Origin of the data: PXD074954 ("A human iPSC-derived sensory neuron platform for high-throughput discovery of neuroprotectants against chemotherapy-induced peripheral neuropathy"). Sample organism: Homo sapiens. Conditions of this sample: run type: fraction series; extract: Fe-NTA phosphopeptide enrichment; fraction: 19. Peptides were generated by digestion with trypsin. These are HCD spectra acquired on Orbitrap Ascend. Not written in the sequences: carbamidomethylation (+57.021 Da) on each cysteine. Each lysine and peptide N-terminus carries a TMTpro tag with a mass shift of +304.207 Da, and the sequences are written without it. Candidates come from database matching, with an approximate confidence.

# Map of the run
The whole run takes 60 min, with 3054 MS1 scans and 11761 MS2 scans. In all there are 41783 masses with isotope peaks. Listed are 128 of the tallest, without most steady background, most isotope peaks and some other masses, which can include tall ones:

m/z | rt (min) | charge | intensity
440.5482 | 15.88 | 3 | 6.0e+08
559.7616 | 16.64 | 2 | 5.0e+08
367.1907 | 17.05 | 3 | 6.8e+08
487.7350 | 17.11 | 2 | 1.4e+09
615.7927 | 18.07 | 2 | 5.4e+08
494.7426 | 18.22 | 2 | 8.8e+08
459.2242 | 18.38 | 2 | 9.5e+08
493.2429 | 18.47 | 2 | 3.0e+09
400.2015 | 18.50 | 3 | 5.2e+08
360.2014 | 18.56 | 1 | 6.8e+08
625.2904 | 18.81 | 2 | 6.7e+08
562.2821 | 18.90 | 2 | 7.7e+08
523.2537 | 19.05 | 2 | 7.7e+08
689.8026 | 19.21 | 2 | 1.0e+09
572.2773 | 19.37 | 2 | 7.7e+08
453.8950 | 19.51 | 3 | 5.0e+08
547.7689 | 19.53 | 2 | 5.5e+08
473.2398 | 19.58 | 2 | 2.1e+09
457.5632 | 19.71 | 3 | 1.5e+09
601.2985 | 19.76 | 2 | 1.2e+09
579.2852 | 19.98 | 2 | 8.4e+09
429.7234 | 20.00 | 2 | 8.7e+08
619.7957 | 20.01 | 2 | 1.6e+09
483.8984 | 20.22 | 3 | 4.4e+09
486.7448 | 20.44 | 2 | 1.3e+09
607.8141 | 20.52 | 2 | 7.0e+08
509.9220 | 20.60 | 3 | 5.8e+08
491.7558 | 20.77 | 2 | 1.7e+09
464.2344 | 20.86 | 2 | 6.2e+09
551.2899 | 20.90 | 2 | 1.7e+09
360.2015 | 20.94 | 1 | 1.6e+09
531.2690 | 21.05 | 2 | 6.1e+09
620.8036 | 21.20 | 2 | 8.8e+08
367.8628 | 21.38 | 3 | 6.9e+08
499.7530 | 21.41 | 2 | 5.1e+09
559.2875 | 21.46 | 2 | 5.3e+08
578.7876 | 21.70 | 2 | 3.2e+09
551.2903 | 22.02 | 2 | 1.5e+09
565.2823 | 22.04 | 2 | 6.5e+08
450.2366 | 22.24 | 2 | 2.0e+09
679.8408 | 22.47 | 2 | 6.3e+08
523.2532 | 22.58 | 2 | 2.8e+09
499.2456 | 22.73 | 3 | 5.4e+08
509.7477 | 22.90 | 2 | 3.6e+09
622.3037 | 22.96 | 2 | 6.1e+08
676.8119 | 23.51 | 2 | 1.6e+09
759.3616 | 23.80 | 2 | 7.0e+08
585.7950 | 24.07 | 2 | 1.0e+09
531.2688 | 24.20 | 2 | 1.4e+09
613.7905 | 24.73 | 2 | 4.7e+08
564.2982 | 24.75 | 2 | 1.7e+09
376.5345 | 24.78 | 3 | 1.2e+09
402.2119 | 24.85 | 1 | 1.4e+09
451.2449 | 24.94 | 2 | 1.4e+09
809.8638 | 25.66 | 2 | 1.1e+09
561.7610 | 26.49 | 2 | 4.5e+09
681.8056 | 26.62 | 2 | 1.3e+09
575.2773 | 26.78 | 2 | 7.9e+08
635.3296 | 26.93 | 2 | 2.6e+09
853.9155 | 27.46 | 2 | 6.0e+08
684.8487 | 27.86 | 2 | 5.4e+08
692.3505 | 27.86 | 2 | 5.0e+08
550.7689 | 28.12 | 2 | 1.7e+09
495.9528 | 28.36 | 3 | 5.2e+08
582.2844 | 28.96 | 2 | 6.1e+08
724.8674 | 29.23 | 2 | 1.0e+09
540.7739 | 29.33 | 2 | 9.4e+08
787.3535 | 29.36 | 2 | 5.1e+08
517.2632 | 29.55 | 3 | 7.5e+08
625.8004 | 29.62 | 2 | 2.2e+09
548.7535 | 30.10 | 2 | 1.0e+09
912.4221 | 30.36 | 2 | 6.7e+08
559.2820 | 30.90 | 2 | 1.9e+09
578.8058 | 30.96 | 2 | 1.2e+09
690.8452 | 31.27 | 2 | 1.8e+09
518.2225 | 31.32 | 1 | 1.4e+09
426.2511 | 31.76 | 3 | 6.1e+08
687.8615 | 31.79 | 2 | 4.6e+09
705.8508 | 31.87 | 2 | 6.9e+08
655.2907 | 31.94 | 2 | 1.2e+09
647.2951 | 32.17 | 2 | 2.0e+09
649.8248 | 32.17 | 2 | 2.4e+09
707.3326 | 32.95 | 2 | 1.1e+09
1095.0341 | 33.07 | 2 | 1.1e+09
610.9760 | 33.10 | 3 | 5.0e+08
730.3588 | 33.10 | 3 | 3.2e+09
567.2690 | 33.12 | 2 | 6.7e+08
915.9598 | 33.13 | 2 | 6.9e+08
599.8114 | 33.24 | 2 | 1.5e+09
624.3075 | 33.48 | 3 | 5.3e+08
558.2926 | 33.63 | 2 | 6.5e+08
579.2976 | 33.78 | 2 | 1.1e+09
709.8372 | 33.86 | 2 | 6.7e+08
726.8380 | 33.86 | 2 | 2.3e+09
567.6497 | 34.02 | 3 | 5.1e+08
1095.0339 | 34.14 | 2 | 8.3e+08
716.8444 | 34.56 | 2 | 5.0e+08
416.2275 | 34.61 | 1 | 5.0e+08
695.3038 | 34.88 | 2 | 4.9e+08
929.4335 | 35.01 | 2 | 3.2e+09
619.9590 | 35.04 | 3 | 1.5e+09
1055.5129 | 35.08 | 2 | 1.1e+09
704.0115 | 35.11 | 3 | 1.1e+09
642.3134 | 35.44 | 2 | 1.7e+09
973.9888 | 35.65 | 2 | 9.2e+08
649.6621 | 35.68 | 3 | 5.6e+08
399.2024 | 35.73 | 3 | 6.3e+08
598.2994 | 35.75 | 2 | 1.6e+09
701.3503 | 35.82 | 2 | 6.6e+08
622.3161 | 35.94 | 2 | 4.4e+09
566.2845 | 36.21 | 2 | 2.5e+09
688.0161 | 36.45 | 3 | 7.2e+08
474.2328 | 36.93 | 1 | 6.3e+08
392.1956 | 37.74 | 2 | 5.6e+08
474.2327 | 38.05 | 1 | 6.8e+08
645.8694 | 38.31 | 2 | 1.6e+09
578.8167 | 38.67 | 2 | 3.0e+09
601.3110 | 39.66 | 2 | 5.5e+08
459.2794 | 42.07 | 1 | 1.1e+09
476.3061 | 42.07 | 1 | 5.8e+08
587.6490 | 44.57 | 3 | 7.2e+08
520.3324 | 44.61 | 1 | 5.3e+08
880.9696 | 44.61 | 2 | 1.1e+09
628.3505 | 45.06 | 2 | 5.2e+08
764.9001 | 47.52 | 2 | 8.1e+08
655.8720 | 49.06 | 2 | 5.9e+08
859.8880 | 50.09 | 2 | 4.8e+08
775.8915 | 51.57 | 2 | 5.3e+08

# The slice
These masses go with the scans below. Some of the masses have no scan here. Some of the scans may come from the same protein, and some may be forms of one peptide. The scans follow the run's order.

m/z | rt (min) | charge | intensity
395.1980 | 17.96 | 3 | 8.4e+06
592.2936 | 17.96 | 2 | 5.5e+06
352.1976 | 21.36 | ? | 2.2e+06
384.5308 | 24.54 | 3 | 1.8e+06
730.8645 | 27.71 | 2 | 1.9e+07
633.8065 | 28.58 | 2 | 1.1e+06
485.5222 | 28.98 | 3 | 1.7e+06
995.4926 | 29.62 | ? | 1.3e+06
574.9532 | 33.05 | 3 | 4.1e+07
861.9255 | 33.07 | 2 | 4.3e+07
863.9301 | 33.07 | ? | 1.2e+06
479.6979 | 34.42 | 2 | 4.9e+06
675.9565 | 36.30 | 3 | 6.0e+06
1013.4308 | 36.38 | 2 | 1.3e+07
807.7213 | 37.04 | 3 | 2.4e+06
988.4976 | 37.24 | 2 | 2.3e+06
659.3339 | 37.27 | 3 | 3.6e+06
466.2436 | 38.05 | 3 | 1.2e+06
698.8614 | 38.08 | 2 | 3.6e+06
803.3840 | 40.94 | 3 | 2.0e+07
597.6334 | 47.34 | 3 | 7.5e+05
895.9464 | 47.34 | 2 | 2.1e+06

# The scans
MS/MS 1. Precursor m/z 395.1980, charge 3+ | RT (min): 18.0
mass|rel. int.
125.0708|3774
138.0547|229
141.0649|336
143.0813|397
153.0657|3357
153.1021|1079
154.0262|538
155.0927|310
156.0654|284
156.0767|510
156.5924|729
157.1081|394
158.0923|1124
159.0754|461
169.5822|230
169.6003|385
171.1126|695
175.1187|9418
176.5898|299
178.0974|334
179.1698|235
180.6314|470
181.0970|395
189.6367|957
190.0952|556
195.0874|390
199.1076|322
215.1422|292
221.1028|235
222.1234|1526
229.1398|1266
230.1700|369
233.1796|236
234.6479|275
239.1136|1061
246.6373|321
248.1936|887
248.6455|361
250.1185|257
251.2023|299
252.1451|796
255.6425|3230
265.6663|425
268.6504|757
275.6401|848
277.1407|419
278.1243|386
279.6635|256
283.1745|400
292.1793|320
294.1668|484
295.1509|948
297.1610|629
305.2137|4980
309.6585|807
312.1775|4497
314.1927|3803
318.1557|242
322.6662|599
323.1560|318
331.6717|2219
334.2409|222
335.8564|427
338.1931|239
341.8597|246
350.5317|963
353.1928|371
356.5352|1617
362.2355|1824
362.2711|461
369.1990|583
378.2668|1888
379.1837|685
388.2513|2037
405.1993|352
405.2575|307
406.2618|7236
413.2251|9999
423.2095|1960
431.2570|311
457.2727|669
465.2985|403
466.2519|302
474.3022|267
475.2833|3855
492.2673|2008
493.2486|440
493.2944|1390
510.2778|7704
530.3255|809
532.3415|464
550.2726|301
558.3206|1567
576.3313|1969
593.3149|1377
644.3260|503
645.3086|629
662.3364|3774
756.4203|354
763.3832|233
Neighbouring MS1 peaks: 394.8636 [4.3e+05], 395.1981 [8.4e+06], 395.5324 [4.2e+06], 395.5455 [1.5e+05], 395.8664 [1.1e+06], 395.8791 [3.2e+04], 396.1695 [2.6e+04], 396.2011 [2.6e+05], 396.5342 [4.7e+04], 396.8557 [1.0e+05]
Fragment annotation: {"y1 +R": 175.1187, "y2 +H": 312.1775, "y2^2+": 156.5924, "y3 +T": 413.2251, "y4 +P": 510.2778, "y4^2+": 255.6425, "b1 +T": 406.2618, "b2 +S": 493.2944, "y1-H2O": 157.1081, "y1-NH3": 158.0923, "y2-H2O": 294.1668, "y2-NH3": 295.1509, "y4-H2O": 492.2673, "y4-NH3": 493.2486, "y4-H2O^2+": 246.6373, "y5-H3PO4": 593.3149, "y5-H3PO4^2+": 297.1610, "b2-H2O": 475.2833, "b3-H3PO4": 576.3313, "a1": 378.2668, "a2": 465.2985, "internal-PT-CO": 171.1126, "internal-PT-H2O": 181.0970, "internal-PT": 199.1076, "internal-TH-H2O": 221.1028, "internal-TH": 239.1136, "intact tag": 305.2137}
Top candidate: TST[Phospho]PTHR [99%]
Protein: Oxysterol-binding protein-related protein 6 (OSBPL6, Q9BZF3)

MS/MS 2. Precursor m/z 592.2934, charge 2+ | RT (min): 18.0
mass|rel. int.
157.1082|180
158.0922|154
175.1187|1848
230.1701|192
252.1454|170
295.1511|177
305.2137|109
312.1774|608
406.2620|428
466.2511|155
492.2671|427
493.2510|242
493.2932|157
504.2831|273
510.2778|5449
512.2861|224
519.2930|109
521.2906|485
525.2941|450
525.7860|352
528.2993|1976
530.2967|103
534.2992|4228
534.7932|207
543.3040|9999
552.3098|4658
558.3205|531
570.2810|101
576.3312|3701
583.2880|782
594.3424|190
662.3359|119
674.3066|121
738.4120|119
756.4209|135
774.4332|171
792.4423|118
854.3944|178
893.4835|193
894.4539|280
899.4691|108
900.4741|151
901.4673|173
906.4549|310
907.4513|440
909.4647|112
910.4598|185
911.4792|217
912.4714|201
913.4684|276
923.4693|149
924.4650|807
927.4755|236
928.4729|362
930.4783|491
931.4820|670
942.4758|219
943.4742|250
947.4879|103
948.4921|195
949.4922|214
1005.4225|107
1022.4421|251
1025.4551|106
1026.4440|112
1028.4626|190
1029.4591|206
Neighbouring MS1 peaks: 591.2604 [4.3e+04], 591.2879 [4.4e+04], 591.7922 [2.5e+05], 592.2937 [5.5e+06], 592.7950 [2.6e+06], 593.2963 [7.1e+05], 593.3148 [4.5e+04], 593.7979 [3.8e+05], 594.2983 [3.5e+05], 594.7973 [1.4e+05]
The same neutral mass as scan 1, in a different charge state and at about the same time. The peaks in common include that scan's b1, b2, y1, y2 and y4.
Fragment annotation: {"y1 +R": 175.1187, "y2 +H": 312.1774, "y4 +PT": 510.2778, "b1 +T": 406.2620, "b2 +S": 493.2932, "b3 +T[Phospho]": 674.3066, "y1-H2O": 157.1082, "y1-NH3": 158.0922, "y2-NH3": 295.1511, "y4-H2O": 492.2671, "y4-NH3": 493.2510, "b3-H3PO4": 576.3312, "b5-H3PO4": 774.4332, "b5-H2O": 854.3944, "precursor-H3PO4^2+": 543.3040, "precursor-H2O^2+": 583.2880, "intact tag": 305.2137}
Top candidate: TST[Phospho]PTHR [98%]
Protein: Oxysterol-binding protein-related protein 6 (OSBPL6, Q9BZF3)

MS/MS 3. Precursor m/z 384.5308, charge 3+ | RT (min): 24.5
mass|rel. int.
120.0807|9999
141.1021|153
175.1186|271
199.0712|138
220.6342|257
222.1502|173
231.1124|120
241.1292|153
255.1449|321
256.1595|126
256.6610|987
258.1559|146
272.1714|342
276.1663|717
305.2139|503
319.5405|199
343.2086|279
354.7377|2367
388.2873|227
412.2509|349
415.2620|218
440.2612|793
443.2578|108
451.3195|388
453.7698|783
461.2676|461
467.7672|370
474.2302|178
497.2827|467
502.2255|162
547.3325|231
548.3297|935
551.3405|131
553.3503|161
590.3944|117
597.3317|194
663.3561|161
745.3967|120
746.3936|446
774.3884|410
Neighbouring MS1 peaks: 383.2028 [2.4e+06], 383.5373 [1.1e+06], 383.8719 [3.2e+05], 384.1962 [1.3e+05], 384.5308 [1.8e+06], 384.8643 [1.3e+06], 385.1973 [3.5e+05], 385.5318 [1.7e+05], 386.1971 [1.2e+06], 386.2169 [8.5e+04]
Fragment annotation: {"y1 +R": 175.1186, "y2 +P": 272.1714, "y3 +A": 343.2086, "y4 +P": 440.2612, "y4^2+": 220.6342, "y2-NH3": 255.1449, "intact tag": 305.2139}
Top candidate: T[Phospho]PEPAPR [90%]
Protein: Tensin-1 (TNS1, Q9HBL0) (or a close relative)

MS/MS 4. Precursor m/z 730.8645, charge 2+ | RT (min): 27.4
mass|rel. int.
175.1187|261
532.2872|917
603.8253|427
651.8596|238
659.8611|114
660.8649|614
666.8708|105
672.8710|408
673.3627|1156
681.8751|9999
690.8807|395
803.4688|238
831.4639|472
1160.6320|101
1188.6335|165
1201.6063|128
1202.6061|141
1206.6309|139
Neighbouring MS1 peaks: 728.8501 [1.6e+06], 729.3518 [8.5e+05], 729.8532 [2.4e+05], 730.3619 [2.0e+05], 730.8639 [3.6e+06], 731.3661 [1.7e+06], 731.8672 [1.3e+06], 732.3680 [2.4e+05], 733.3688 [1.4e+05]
Fragment annotation: {"y1 +R": 175.1187, "y4 +PPY": 532.2872, "b5-H3PO4": 831.4639, "b8-H3PO4": 1188.6335, "precursor-H3PO4^2+": 681.8751}
Top candidate: S[Phospho]ATREPPYR [65%]; or SAT[Phospho]REPPYR [25%]
Protein: Matrin-3 (MATR3, P43243)

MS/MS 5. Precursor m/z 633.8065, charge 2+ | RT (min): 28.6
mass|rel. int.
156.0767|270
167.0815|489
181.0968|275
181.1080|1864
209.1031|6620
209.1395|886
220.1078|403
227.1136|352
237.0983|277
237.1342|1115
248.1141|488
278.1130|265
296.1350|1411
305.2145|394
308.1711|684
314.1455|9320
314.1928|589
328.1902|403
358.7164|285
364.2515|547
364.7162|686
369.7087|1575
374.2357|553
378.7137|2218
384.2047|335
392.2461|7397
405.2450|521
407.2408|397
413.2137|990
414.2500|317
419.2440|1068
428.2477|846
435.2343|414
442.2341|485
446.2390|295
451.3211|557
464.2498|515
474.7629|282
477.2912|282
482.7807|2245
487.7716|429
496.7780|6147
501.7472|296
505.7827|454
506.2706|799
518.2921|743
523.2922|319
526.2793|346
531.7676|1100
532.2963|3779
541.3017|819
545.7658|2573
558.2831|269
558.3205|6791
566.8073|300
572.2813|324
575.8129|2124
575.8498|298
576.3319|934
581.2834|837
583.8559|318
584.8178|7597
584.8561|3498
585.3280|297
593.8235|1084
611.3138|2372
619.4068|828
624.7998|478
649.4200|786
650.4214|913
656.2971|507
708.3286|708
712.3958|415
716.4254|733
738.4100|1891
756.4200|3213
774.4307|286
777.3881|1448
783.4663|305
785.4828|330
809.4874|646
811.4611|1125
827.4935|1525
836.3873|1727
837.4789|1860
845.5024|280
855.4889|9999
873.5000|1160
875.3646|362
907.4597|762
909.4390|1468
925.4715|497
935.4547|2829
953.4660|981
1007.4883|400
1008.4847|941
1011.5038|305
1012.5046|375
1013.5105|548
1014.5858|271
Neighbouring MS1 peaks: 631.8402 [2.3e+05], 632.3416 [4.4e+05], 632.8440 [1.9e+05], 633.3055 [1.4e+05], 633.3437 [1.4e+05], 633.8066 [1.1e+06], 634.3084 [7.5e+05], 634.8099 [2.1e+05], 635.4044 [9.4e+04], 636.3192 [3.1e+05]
Fragment annotation: {"y3 +HAS": 314.1455, "y4 +V": 413.2137, "y6 +PT": 611.3138, "y8 +PS[Phospho]": 875.3646, "b1 +S": 392.2461, "b3 +PS[Phospho]": 656.2971, "b6 +PTV": 953.4660, "b7^2+ +H": 545.7658, "b8^2+ +A": 581.2834, "y3-H2O": 296.1350, "y8-H3PO4": 777.3881, "b3-H3PO4": 558.3205, "b5-H3PO4": 756.4200, "b5-H2O": 836.3873, "b6-H3PO4": 855.4889, "b6-H2O": 935.4547, "b7-H3PO4^2+": 496.7780, "b8-H3PO4^2+": 532.2963, "b8-H2O^2+": 572.2813, "a1": 364.2515, "a6": 925.4715, "precursor-H3PO4^2+": 584.8178, "precursor-H2O^2+": 624.7998, "internal-HA-CO": 181.1080, "internal-HA": 209.1031, "internal-VH-CO": 209.1395, "internal-VH": 237.1342, "internal-VHA": 308.1711, "internal-PTVH": 435.2343, "internal-PTVHA": 506.2706, "intact tag": 305.2145}
Top candidate: SPS[Phospho]PTVHAS [99%]
Protein: Auxilin (DNAJC6, O75061)

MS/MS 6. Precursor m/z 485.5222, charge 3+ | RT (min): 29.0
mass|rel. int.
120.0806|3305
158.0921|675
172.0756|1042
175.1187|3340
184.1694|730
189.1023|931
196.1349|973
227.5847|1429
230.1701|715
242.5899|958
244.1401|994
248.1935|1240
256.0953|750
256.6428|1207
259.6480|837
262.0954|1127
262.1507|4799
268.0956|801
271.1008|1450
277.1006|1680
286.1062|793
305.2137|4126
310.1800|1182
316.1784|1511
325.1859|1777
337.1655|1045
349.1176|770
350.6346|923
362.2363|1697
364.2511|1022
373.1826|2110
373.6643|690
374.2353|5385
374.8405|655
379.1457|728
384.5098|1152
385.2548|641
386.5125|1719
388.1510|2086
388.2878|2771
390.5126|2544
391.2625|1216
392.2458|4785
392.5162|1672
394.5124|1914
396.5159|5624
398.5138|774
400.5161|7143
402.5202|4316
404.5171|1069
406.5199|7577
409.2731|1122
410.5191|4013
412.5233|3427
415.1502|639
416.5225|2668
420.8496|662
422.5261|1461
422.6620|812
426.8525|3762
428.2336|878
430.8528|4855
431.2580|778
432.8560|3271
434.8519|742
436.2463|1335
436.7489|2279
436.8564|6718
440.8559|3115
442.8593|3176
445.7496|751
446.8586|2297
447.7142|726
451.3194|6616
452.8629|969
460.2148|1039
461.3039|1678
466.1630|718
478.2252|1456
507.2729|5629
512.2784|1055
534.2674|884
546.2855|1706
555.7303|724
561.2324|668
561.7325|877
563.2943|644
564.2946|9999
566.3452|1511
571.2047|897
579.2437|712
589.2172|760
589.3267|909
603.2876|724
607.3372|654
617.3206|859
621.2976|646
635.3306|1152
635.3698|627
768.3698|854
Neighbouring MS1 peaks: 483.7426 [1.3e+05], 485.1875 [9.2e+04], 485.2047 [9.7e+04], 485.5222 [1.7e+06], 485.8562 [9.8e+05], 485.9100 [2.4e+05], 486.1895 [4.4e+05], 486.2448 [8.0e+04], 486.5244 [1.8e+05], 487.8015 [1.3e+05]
Fragment annotation: none made
Top candidate: unassigned

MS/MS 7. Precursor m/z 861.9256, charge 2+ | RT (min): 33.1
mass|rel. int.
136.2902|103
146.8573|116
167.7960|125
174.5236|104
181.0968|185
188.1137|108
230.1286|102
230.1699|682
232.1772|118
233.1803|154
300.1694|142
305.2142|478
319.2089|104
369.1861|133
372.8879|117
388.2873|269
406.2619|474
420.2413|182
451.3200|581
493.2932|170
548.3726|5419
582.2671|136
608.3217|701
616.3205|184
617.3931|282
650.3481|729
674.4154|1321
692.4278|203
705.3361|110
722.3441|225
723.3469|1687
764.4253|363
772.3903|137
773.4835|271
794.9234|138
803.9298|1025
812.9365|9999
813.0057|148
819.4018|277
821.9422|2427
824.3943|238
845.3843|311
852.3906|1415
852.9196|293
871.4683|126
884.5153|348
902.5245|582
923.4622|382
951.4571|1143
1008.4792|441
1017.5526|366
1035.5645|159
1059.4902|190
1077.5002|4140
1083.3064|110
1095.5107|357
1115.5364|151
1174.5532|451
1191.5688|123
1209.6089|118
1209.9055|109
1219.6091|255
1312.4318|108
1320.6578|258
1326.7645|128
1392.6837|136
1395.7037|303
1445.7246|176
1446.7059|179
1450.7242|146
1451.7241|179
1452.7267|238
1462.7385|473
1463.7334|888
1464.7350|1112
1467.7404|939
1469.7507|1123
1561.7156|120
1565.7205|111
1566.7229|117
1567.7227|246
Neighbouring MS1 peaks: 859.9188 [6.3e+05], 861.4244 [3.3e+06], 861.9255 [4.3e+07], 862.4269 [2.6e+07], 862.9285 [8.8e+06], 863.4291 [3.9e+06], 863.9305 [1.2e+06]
Fragment annotation: {"y1 +K": 451.3200, "y2 +P": 548.3726, "y4 +GS[Phospho]": 772.3903, "y5 +V": 871.4683, "y7 +DE": 1115.5364, "b1 +T": 406.2619, "b2 +S": 493.2932, "b3 +D": 608.3217, "b4 +D": 723.3469, "b5 +E": 852.3906, "b6 +V": 951.4571, "b7 +G": 1008.4792, "y3-H3PO4": 617.3931, "y4-H3PO4": 674.4154, "y5-H3PO4": 773.4835, "y6-H3PO4": 902.5245, "y7-H3PO4": 1017.5526, "y9-H3PO4": 1219.6091, "b4-H2O": 705.3361, "b8-H3PO4": 1077.5002, "b9-H3PO4": 1174.5532, "a5": 824.3943, "a6": 923.4622, "precursor-H3PO4^2+": 812.9365, "precursor-H2O^2+": 852.9196, "intact tag": 305.2142}
Top candidate: TSDDEVGS[Phospho]PK [99%]
Protein: Aftiphilin (AFTPH, Q6ULP2)

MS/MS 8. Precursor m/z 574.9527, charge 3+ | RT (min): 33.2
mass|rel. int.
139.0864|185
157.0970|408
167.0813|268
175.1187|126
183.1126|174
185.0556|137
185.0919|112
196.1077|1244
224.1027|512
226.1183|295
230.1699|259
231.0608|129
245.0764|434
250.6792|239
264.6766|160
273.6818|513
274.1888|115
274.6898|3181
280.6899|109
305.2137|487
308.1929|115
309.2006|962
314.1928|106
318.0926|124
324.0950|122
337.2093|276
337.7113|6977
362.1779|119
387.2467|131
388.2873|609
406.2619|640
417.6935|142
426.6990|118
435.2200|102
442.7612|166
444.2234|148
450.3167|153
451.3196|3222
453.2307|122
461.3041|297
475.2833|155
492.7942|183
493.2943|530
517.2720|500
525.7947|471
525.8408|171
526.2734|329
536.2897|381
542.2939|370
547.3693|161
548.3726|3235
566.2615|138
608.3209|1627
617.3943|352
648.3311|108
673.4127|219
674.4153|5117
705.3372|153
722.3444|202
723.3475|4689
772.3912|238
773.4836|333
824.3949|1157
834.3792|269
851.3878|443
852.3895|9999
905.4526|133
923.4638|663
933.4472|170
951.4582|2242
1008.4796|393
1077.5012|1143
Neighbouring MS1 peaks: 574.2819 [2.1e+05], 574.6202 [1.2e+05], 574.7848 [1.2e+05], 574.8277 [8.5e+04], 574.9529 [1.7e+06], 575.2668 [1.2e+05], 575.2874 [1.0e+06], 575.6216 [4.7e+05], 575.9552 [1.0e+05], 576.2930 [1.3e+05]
Same neutral mass as scan 7, in a different charge state and at about the same time. Shared peaks include that scan's b3, b4, b5, b6, b7, y1, y2 and y4.
Fragment annotation: {"y1 +K": 451.3196, "y2 +P": 548.3726, "y2^2+": 274.6898, "y4 +GS[Phospho]": 772.3912, "b1 +T": 406.2619, "b2 +S": 493.2943, "b3 +D": 608.3209, "b4 +D": 723.3475, "b5 +E": 852.3895, "b6 +V": 951.4582, "b7 +G": 1008.4796, "y3-H3PO4": 617.3943, "y3-H3PO4^2+": 309.2006, "y4-H3PO4": 674.4153, "y4-H3PO4^2+": 337.7113, "y5-H3PO4": 773.4836, "y5-H3PO4^2+": 387.2467, "b2-H2O": 475.2833, "b4-H2O": 705.3372, "b5-H2O": 834.3792, "b6-H2O": 933.4472, "b8-H3PO4": 1077.5012, "a5": 824.3949, "a6": 923.4638, "precursor-H3PO4^3+": 542.2939, "internal-VG": 157.0970, "internal-DD": 231.0608, "internal-DE": 245.0764, "internal-SDD": 318.0926, "internal-VGS[Phospho]": 324.0950, "intact tag": 305.2137}
Top candidate: TSDDEVGS[Phospho]PK [99%]
Protein: Aftiphilin (AFTPH, Q6ULP2)

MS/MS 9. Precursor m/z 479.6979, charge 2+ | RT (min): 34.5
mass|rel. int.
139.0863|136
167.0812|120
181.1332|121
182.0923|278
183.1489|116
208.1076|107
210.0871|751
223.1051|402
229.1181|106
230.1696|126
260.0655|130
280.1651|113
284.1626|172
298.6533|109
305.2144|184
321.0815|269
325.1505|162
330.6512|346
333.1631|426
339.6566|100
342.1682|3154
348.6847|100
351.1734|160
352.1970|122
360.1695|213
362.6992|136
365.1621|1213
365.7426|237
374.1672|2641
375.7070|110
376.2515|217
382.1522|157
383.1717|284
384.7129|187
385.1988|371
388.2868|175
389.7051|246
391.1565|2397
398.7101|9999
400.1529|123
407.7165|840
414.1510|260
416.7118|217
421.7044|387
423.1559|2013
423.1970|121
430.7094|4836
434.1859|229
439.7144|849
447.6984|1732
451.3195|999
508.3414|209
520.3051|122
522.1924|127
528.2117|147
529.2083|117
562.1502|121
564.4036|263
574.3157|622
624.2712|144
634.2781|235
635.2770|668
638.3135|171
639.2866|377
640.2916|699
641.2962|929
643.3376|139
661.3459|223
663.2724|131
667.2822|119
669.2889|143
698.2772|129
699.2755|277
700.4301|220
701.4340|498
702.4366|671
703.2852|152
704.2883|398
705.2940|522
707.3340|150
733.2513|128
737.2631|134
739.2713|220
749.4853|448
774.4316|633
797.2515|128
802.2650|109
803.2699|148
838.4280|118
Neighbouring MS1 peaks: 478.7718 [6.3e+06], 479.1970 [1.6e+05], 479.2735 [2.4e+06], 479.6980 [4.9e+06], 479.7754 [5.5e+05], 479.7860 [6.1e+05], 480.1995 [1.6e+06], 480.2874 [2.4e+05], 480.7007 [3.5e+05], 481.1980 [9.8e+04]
Fragment annotation: none made
Top candidate: none found

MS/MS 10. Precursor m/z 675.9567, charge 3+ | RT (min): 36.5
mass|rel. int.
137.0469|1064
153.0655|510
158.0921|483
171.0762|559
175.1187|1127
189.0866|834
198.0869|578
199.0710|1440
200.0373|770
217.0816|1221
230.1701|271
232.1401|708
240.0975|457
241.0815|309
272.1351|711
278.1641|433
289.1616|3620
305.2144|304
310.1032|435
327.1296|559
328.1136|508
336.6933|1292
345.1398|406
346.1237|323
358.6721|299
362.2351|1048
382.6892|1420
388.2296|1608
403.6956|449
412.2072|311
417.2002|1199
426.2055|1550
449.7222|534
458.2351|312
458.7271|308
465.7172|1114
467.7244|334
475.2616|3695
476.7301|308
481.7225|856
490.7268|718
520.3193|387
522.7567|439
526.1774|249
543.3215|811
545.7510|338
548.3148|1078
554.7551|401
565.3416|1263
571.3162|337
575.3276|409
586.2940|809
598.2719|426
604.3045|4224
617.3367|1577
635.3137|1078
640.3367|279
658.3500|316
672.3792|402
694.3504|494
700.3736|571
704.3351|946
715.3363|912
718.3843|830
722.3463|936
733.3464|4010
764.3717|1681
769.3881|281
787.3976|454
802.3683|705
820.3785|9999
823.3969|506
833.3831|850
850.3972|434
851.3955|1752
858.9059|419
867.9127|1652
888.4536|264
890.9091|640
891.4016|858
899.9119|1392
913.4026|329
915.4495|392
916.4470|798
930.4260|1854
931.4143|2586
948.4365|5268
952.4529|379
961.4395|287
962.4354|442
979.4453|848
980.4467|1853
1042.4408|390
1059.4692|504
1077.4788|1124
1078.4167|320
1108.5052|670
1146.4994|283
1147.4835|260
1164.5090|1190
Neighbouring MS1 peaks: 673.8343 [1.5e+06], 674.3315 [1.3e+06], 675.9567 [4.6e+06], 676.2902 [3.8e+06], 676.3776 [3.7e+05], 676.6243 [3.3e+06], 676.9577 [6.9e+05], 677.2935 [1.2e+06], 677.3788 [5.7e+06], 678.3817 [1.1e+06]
Fragment annotation: {"y1 +R": 175.1187, "y2 +G": 232.1401, "y3 +G": 289.1616, "y4 +V": 388.2296, "y5 +S": 475.2616, "y6 +E": 604.3045, "y7 +E": 733.3464, "y8 +S": 820.3785, "y9 +Q": 948.4365, "y10 +E": 1077.4788, "y11 +S": 1164.5090, "b1 +G": 362.2351, "b2 +W": 548.3148, "b6": 1078.4167, "y1-NH3": 158.0921, "y3-NH3": 272.1351, "y5-NH3": 458.2351, "y6-H2O": 586.2940, "y7-H2O": 715.3363, "y8-H2O": 802.3683, "y9-H2O": 930.4260, "y9-NH3": 931.4143, "y9-H2O^2+": 465.7172, "y10-H2O": 1059.4692, "y11-H2O": 1146.4994, "y11-NH3": 1147.4835, "b3-H3PO4": 617.3367, "b4-H3PO4": 764.3717, "b5-H3PO4": 851.3955, "b6-H3PO4": 980.4467, "b7-H3PO4": 1108.5052, "a2": 520.3193, "internal-SE-CO": 189.0866, "internal-SE-H2O": 199.0710, "internal-SE": 217.0816, "internal-SEQ-H2O": 327.1296, "internal-SEE-H2O": 328.1136, "internal-SEQ": 345.1398, "internal-SEE": 346.1237, "intact tag": 305.2144}
Top candidate: GWS[Phospho]M[Oxidation]SEQSEESVGGR [99%]
Protein: LIM domain and actin-binding protein 1 (LIMA1, Q9UHB6)

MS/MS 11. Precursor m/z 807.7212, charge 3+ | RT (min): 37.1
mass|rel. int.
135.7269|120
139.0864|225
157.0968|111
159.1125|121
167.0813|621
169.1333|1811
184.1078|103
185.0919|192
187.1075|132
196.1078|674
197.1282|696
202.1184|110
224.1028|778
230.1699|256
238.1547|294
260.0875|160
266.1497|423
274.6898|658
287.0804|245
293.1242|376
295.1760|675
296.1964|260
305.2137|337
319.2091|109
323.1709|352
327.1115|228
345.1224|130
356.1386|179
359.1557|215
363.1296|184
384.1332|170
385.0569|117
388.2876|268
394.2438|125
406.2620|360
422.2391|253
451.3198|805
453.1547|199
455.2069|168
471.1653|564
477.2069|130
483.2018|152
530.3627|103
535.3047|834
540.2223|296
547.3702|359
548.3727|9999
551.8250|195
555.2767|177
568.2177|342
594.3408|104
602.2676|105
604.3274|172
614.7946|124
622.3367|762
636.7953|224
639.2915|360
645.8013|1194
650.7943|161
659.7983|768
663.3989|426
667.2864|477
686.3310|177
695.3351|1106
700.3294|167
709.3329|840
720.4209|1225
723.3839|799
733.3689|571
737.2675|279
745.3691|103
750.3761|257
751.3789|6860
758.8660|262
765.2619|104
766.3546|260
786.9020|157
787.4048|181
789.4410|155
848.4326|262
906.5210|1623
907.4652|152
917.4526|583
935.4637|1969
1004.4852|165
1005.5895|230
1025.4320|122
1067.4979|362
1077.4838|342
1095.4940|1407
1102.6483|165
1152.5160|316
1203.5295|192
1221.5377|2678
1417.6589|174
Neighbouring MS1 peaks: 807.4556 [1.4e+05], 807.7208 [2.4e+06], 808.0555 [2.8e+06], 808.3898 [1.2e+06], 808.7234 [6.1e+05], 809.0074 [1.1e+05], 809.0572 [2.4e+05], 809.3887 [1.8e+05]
Fragment annotation: {"y1 +K": 451.3198, "y2 +P": 548.3727, "y2^2+": 274.6898, "y3 +D": 663.3989, "y4 +G": 720.4209, "y6 +VS": 906.5210, "y7 +V": 1005.5895, "y8 +P": 1102.6483, "y8^2+": 551.8250, "b1 +T": 406.2620, "b2 +E": 535.3047, "b3 +S": 622.3367, "b4 +E": 751.3789, "b5 +P": 848.4326, "b6 +S": 935.4637, "b7 +C": 1095.4940, "b8 +G": 1152.5160, "y2-H2O": 530.3627, "y5-H2O": 789.4410, "y13-H3PO4^2+": 786.9020, "b3-H2O": 604.3274, "b4-H2O": 733.3689, "b6-H2O": 917.4526, "b7-H2O": 1077.4838, "b9-H3PO4": 1221.5377, "b11-H3PO4": 1417.6589, "a3": 594.3408, "a4": 723.3839, "a6": 907.4652, "a7": 1067.4979, "internal-PS-CO": 157.0968, "internal-VS-CO": 159.1125, "internal-PS-H2O": 167.0813, "internal-PV-CO": 169.1333, "internal-PS": 185.0919, "internal-VS": 187.1075, "internal-PV": 197.1282, "internal-SGD": 260.0875, "internal-PVV": 296.1964, "internal-PSC-H2O": 327.1115, "internal-PSC": 345.1224, "internal-VSGD": 359.1557, "internal-CGS[Phospho]": 385.0569, "internal-PVVSGD": 555.2767, "intact tag": 305.2137, "y13-H3PO4^2+ isotope": 787.4048}
Top candidate: TESEPSCGS[Phospho]PVVSGDPK [99%]
Protein: Forkhead box protein N3 (FOXN3, O00409)

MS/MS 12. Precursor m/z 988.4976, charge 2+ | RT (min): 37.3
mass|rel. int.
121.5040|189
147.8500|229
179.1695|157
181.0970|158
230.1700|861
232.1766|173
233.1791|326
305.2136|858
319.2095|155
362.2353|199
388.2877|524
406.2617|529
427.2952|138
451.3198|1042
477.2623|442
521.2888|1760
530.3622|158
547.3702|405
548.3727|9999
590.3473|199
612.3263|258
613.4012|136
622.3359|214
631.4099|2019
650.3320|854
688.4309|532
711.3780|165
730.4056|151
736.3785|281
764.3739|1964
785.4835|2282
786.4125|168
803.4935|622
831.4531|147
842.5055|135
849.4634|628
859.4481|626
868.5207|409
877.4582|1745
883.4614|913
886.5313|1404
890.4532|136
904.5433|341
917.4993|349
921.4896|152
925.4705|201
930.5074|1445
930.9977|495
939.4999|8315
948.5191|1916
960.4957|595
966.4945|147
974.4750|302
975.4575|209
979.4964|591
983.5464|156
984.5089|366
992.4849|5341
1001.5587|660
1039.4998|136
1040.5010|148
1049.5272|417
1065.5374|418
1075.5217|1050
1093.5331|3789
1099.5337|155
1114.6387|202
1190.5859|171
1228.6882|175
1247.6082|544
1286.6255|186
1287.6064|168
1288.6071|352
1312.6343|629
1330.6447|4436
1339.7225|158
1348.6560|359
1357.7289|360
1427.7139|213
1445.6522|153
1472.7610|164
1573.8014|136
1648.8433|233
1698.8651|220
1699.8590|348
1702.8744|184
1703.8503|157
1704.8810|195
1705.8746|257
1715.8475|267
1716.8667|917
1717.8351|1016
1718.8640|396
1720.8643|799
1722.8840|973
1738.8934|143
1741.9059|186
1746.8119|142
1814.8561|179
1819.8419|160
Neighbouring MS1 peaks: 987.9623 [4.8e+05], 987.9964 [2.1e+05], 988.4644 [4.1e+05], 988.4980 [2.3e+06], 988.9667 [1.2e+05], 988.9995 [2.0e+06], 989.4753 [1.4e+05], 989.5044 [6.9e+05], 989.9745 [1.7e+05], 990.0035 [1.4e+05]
Fragment annotation: {"y1 +K": 451.3198, "y2 +P": 548.3727, "y4 +GT[Phospho]": 786.4125, "y5 +P": 883.4614, "y6 +T": 984.5089, "y7 +D": 1099.5337, "b1 +T": 406.2617, "b2 +D": 521.2888, "b3 +E": 650.3320, "b4 +N": 764.3739, "b5 +I": 877.4582, "b6 +D": 992.4849, "b7 +T": 1093.5331, "b8 +P": 1190.5859, "b9 +G": 1247.6082, "y2-H2O": 530.3622, "y3-H3PO4": 631.4099, "y3-H2O": 711.3780, "y4-H3PO4": 688.4309, "y5-H3PO4": 785.4835, "y6-H3PO4": 886.5313, "y6-H2O": 966.4945, "y7-H3PO4": 1001.5587, "y8-H3PO4": 1114.6387, "y9-H3PO4": 1228.6882, "y10-H3PO4": 1357.7289, "y11-H3PO4": 1472.7610, "b5-H2O": 859.4481, "b6-H2O": 974.4750, "b6-NH3": 975.4575, "b7-H2O": 1075.5217, "b10-H3PO4": 1330.6447, "a3": 622.3359, "a4": 736.3785, "a5": 849.4634, "a7": 1065.5374, "precursor-H3PO4^2+": 939.4999, "precursor-H2O^2+": 979.4964, "intact tag": 305.2136}
Top candidate: TDENIDTPGT[Phospho]PK [99%]
Protein: Aftiphilin (AFTPH, Q6ULP2)

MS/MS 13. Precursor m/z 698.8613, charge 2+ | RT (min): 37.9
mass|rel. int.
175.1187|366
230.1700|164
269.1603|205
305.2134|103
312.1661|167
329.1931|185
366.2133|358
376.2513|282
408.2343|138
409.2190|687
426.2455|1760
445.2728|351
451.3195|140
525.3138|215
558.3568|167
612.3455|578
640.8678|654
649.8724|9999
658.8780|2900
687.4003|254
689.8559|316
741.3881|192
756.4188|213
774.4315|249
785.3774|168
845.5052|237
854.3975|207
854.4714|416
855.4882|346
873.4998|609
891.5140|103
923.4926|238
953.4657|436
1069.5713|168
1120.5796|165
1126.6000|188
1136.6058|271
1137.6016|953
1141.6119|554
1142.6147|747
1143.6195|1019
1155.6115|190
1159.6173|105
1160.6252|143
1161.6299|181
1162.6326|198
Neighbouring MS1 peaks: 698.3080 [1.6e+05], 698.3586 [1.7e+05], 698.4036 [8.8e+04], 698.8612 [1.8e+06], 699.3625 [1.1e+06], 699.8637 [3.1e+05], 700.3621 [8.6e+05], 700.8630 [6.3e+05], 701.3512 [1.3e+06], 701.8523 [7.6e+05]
Fragment annotation: {"y1 +R": 175.1187, "y3 +PG": 329.1931, "y4 +P": 426.2455, "y5 +V": 525.3138, "y6 +S": 612.3455, "y7 +E": 741.3881, "y8 +L": 854.4714, "b1 +A": 376.2513, "b4 +S[Phospho]LE": 785.3774, "y3-NH3": 312.1661, "y4-H2O": 408.2343, "y4-NH3": 409.2190, "y9-H3PO4": 923.4926, "b2-H3PO4": 445.2728, "b3-H3PO4": 558.3568, "b4-H3PO4": 687.4003, "b5-H3PO4": 774.4315, "b5-H2O": 854.3975, "b6-H3PO4": 873.4998, "b6-H2O": 953.4657, "precursor-H3PO4^2+": 649.8724, "precursor-H2O^2+": 689.8559, "intact tag": 305.2134}
Top candidate: AS[Phospho]LESVPPGR [99%]
Protein: Tensin-1 (TNS1, Q9HBL0)

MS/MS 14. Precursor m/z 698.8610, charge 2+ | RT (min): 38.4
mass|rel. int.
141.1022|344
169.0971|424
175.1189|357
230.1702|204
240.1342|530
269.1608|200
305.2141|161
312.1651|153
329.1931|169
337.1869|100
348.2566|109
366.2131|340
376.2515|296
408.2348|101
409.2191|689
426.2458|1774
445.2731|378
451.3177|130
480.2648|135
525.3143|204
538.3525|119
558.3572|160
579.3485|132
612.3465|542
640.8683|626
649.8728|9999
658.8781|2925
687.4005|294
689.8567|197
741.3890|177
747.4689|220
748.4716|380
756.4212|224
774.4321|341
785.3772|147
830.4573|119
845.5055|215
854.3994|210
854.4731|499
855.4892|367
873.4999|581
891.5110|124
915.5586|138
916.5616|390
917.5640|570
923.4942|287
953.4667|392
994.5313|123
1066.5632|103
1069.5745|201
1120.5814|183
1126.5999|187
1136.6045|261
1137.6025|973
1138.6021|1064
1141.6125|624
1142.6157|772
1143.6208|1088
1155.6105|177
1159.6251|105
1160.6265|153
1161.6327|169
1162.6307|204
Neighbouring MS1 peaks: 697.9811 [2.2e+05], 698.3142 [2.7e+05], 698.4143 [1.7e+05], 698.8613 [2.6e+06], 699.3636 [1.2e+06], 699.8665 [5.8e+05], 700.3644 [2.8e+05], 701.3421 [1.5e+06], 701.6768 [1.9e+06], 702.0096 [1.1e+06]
The same precursor as scan 13. Shared peaks include scan 13's b4, y1, y3, y4, y5, y6, y7 and y8.
Fragment annotation: {"y1 +R": 175.1189, "y3 +PG": 329.1931, "y4 +P": 426.2458, "y5 +V": 525.3143, "y6 +S": 612.3465, "y7 +E": 741.3890, "y8 +L": 854.4731, "b1 +A": 376.2515, "b4 +S[Phospho]LE": 785.3772, "y3-NH3": 312.1651, "y4-H2O": 408.2348, "y4-NH3": 409.2191, "y9-H3PO4": 923.4942, "b2-H3PO4": 445.2731, "b3-H3PO4": 558.3572, "b4-H3PO4": 687.4005, "b5-H3PO4": 774.4321, "b5-H2O": 854.3994, "b6-H3PO4": 873.4999, "b6-H2O": 953.4667, "a1": 348.2566, "precursor-H3PO4^2+": 649.8728, "precursor-H2O^2+": 689.8567, "intact tag": 305.2141}
Top candidate: AS[Phospho]LESVPPGR [99%]
Protein: Tensin-1 (TNS1, Q9HBL0)

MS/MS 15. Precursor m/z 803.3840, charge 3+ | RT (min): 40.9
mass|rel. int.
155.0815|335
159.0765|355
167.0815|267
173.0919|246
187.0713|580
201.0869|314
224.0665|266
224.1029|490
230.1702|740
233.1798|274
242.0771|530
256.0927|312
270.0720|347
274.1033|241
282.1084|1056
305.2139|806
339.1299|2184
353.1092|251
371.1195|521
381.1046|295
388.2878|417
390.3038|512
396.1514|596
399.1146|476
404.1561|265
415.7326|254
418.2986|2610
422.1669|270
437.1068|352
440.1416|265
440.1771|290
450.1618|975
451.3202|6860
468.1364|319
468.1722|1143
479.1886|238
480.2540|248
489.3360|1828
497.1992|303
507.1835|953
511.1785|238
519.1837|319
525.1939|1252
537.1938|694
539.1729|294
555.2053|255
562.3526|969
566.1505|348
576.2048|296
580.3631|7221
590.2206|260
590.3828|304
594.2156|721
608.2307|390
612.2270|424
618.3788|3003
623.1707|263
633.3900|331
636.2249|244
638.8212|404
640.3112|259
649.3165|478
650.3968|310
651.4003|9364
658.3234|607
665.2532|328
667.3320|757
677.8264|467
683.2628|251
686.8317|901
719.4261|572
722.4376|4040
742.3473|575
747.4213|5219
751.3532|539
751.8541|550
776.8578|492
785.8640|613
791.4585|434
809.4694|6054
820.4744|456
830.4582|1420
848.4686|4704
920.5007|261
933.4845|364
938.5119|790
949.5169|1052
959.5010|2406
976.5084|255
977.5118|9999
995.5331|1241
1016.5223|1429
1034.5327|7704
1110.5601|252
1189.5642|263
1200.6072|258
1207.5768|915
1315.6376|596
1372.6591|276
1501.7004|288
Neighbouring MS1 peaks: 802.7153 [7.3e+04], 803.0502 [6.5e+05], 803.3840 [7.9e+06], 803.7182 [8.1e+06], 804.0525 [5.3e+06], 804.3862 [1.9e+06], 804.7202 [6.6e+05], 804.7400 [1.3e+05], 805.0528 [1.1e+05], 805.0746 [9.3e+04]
Fragment annotation: {"y1 +K": 451.3202, "y2 +E": 580.3631, "y3 +A": 651.4003, "y4 +A": 722.4376, "y5 +S": 809.4694, "y6 +E": 938.5119, "y7 +G": 995.5331, "y8 +D": 1110.5601, "b1 +L": 418.2986, "b2 +A": 489.3360, "b3 +E": 618.3788, "b4 +E": 747.4213, "b5 +T": 848.4686, "b6 +E": 977.5118, "b7 +G": 1034.5327, "y2-H2O": 562.3526, "y3-H2O": 633.3900, "y5-H2O": 791.4585, "y6-H2O": 920.5007, "y10-H3PO4^2+": 638.8212, "y11-H3PO4^2+": 667.3320, "b5-H2O": 830.4582, "b6-H2O": 959.5010, "b7-H2O": 1016.5223, "b9-H3PO4": 1200.6072, "b10-H3PO4": 1315.6376, "b11-H3PO4": 1372.6591, "b12-H3PO4": 1501.7004, "a1": 390.3038, "a3": 590.3828, "a4": 719.4261, "a5": 820.4744, "a6": 949.5169, "internal-GP": 155.0815, "internal-SA": 159.0765, "internal-AE-CO": 173.0919, "internal-EG": 187.0713, "internal-AE": 201.0869, "internal-GES-H2O": 256.0927, "internal-GES": 274.1033, "internal-GPS[Phospho]D": 437.1068, "internal-PS[Phospho]DGE": 566.1505, "intact tag": 305.2139}
Top candidate: LAEETEGPS[Phospho]DGESAAEK [99%]
Protein: Ras-responsive element-binding protein 1 (RREB1, Q92766)

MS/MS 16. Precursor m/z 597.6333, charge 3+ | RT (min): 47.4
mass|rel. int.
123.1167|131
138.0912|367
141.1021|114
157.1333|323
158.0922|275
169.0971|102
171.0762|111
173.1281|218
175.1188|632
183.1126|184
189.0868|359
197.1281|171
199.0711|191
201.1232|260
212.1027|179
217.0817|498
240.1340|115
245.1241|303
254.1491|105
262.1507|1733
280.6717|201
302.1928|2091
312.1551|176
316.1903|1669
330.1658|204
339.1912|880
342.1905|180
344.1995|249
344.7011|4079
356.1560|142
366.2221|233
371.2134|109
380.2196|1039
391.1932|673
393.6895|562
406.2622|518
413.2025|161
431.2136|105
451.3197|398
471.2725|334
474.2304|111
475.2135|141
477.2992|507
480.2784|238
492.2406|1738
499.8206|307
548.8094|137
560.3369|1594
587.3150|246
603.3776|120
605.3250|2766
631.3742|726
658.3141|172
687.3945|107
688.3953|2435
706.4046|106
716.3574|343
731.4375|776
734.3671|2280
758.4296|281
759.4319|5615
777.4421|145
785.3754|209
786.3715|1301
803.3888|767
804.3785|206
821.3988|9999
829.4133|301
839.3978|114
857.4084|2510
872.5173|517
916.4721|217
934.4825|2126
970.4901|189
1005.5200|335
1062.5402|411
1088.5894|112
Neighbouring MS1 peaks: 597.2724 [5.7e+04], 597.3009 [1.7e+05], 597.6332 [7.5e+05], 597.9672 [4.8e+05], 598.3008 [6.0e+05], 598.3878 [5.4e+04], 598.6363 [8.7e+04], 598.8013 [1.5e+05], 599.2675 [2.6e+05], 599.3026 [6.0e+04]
Fragment annotation: {"y1 +R": 175.1188, "y2 +S": 262.1507, "y3 +E": 391.1932, "y4 +T": 492.2406, "y5 +L": 605.3250, "y6 +E": 734.3671, "y7 +S": 821.3988, "y8 +I": 934.4825, "y9 +A": 1005.5200, "y10 +G": 1062.5402, "b1 +T": 406.2622, "b2 +A": 477.2992, "b3 +T[Phospho]": 658.3141, "b5 +AG": 786.3715, "b6 +A": 857.4084, "b7 +I": 970.4901, "y1-NH3": 158.0922, "y2-NH3": 245.1241, "y4-H2O": 474.2304, "y4-NH3": 475.2135, "y5-H2O": 587.3150, "y6-H2O": 716.3574, "y7-H2O": 803.3888, "y7-NH3": 804.3785, "y8-H2O": 916.4721, "b3-H3PO4": 560.3369, "b4-H3PO4": 631.3742, "b5-H3PO4": 688.3953, "b6-H3PO4": 759.4319, "b6-H2O": 839.3978, "b7-H3PO4": 872.5173, "b9-H3PO4": 1088.5894, "a6": 829.4133, "internal-IS-CO": 173.1281, "internal-IS-H2O": 183.1126, "internal-SE-CO": 189.0868, "internal-SE-H2O": 199.0711, "internal-IS": 201.1232, "internal-SE": 217.0817, "internal-ISE-H2O": 312.1551, "internal-ISE": 330.1658, "internal-SELT": 431.2136}
Top candidate: TAT[Phospho]AGAISELTESR [99%]
Protein: Cytospin-B (SPECC1, Q5M775)

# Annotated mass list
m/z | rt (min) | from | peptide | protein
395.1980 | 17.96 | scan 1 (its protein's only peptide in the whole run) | TST[Phospho]PTHR | OSBPL6 (rests on one peptide)
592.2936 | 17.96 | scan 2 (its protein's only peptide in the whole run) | TST[Phospho]PTHR | OSBPL6 (rests on one peptide)
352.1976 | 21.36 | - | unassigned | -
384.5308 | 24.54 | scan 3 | T[Phospho]PEPAPR | TNS1 (or a close relative)
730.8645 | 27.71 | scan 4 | S[Phospho]ATREPPYR (site uncertain) | MATR3
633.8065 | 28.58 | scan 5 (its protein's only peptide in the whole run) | SPS[Phospho]PTVHAS | DNAJC6 (rests on one peptide)
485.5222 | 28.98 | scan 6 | unassigned | -
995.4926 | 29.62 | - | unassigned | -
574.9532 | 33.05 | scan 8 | TSDDEVGS[Phospho]PK | AFTPH
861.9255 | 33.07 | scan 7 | TSDDEVGS[Phospho]PK | AFTPH
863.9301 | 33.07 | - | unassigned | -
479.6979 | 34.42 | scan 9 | unassigned | -
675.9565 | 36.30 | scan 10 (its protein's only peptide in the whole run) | GWS[Phospho]M[Oxidation]SEQSEESVGGR | LIMA1 (rests on one peptide)
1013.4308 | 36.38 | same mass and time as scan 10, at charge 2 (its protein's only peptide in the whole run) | GWS[Phospho]M[Oxidation]SEQSEESVGGR | LIMA1 (rests on one peptide)
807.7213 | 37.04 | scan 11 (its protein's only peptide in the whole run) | TESEPSCGS[Phospho]PVVSGDPK | FOXN3 (rests on one peptide)
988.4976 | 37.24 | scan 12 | TDENIDTPGT[Phospho]PK | AFTPH
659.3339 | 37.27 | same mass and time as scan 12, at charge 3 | TDENIDTPGT[Phospho]PK | AFTPH
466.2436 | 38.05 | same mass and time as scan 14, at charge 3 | AS[Phospho]LESVPPGR | TNS1
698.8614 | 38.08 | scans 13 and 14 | AS[Phospho]LESVPPGR | TNS1
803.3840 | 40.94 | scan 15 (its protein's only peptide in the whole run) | LAEETEGPS[Phospho]DGESAAEK | RREB1 (rests on one peptide)
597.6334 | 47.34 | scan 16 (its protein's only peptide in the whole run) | TAT[Phospho]AGAISELTESR | SPECC1 (rests on one peptide)
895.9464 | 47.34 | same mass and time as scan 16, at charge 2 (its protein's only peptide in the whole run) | TAT[Phospho]AGAISELTESR | SPECC1 (rests on one peptide)

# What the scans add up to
- Scans 3, 13 and 14: 2 peptides of Tensin-1 (TNS1, Q9HBL0). These scans cover residues 900-916 of its 1839 residues. 1 of the peptides could also come from a close relative.
- Scans 7, 8 and 12: 2 peptides of Aftiphilin (AFTPH, Q6ULP2). These scans cover residues 375-384 and 608-619 of its 936 residues.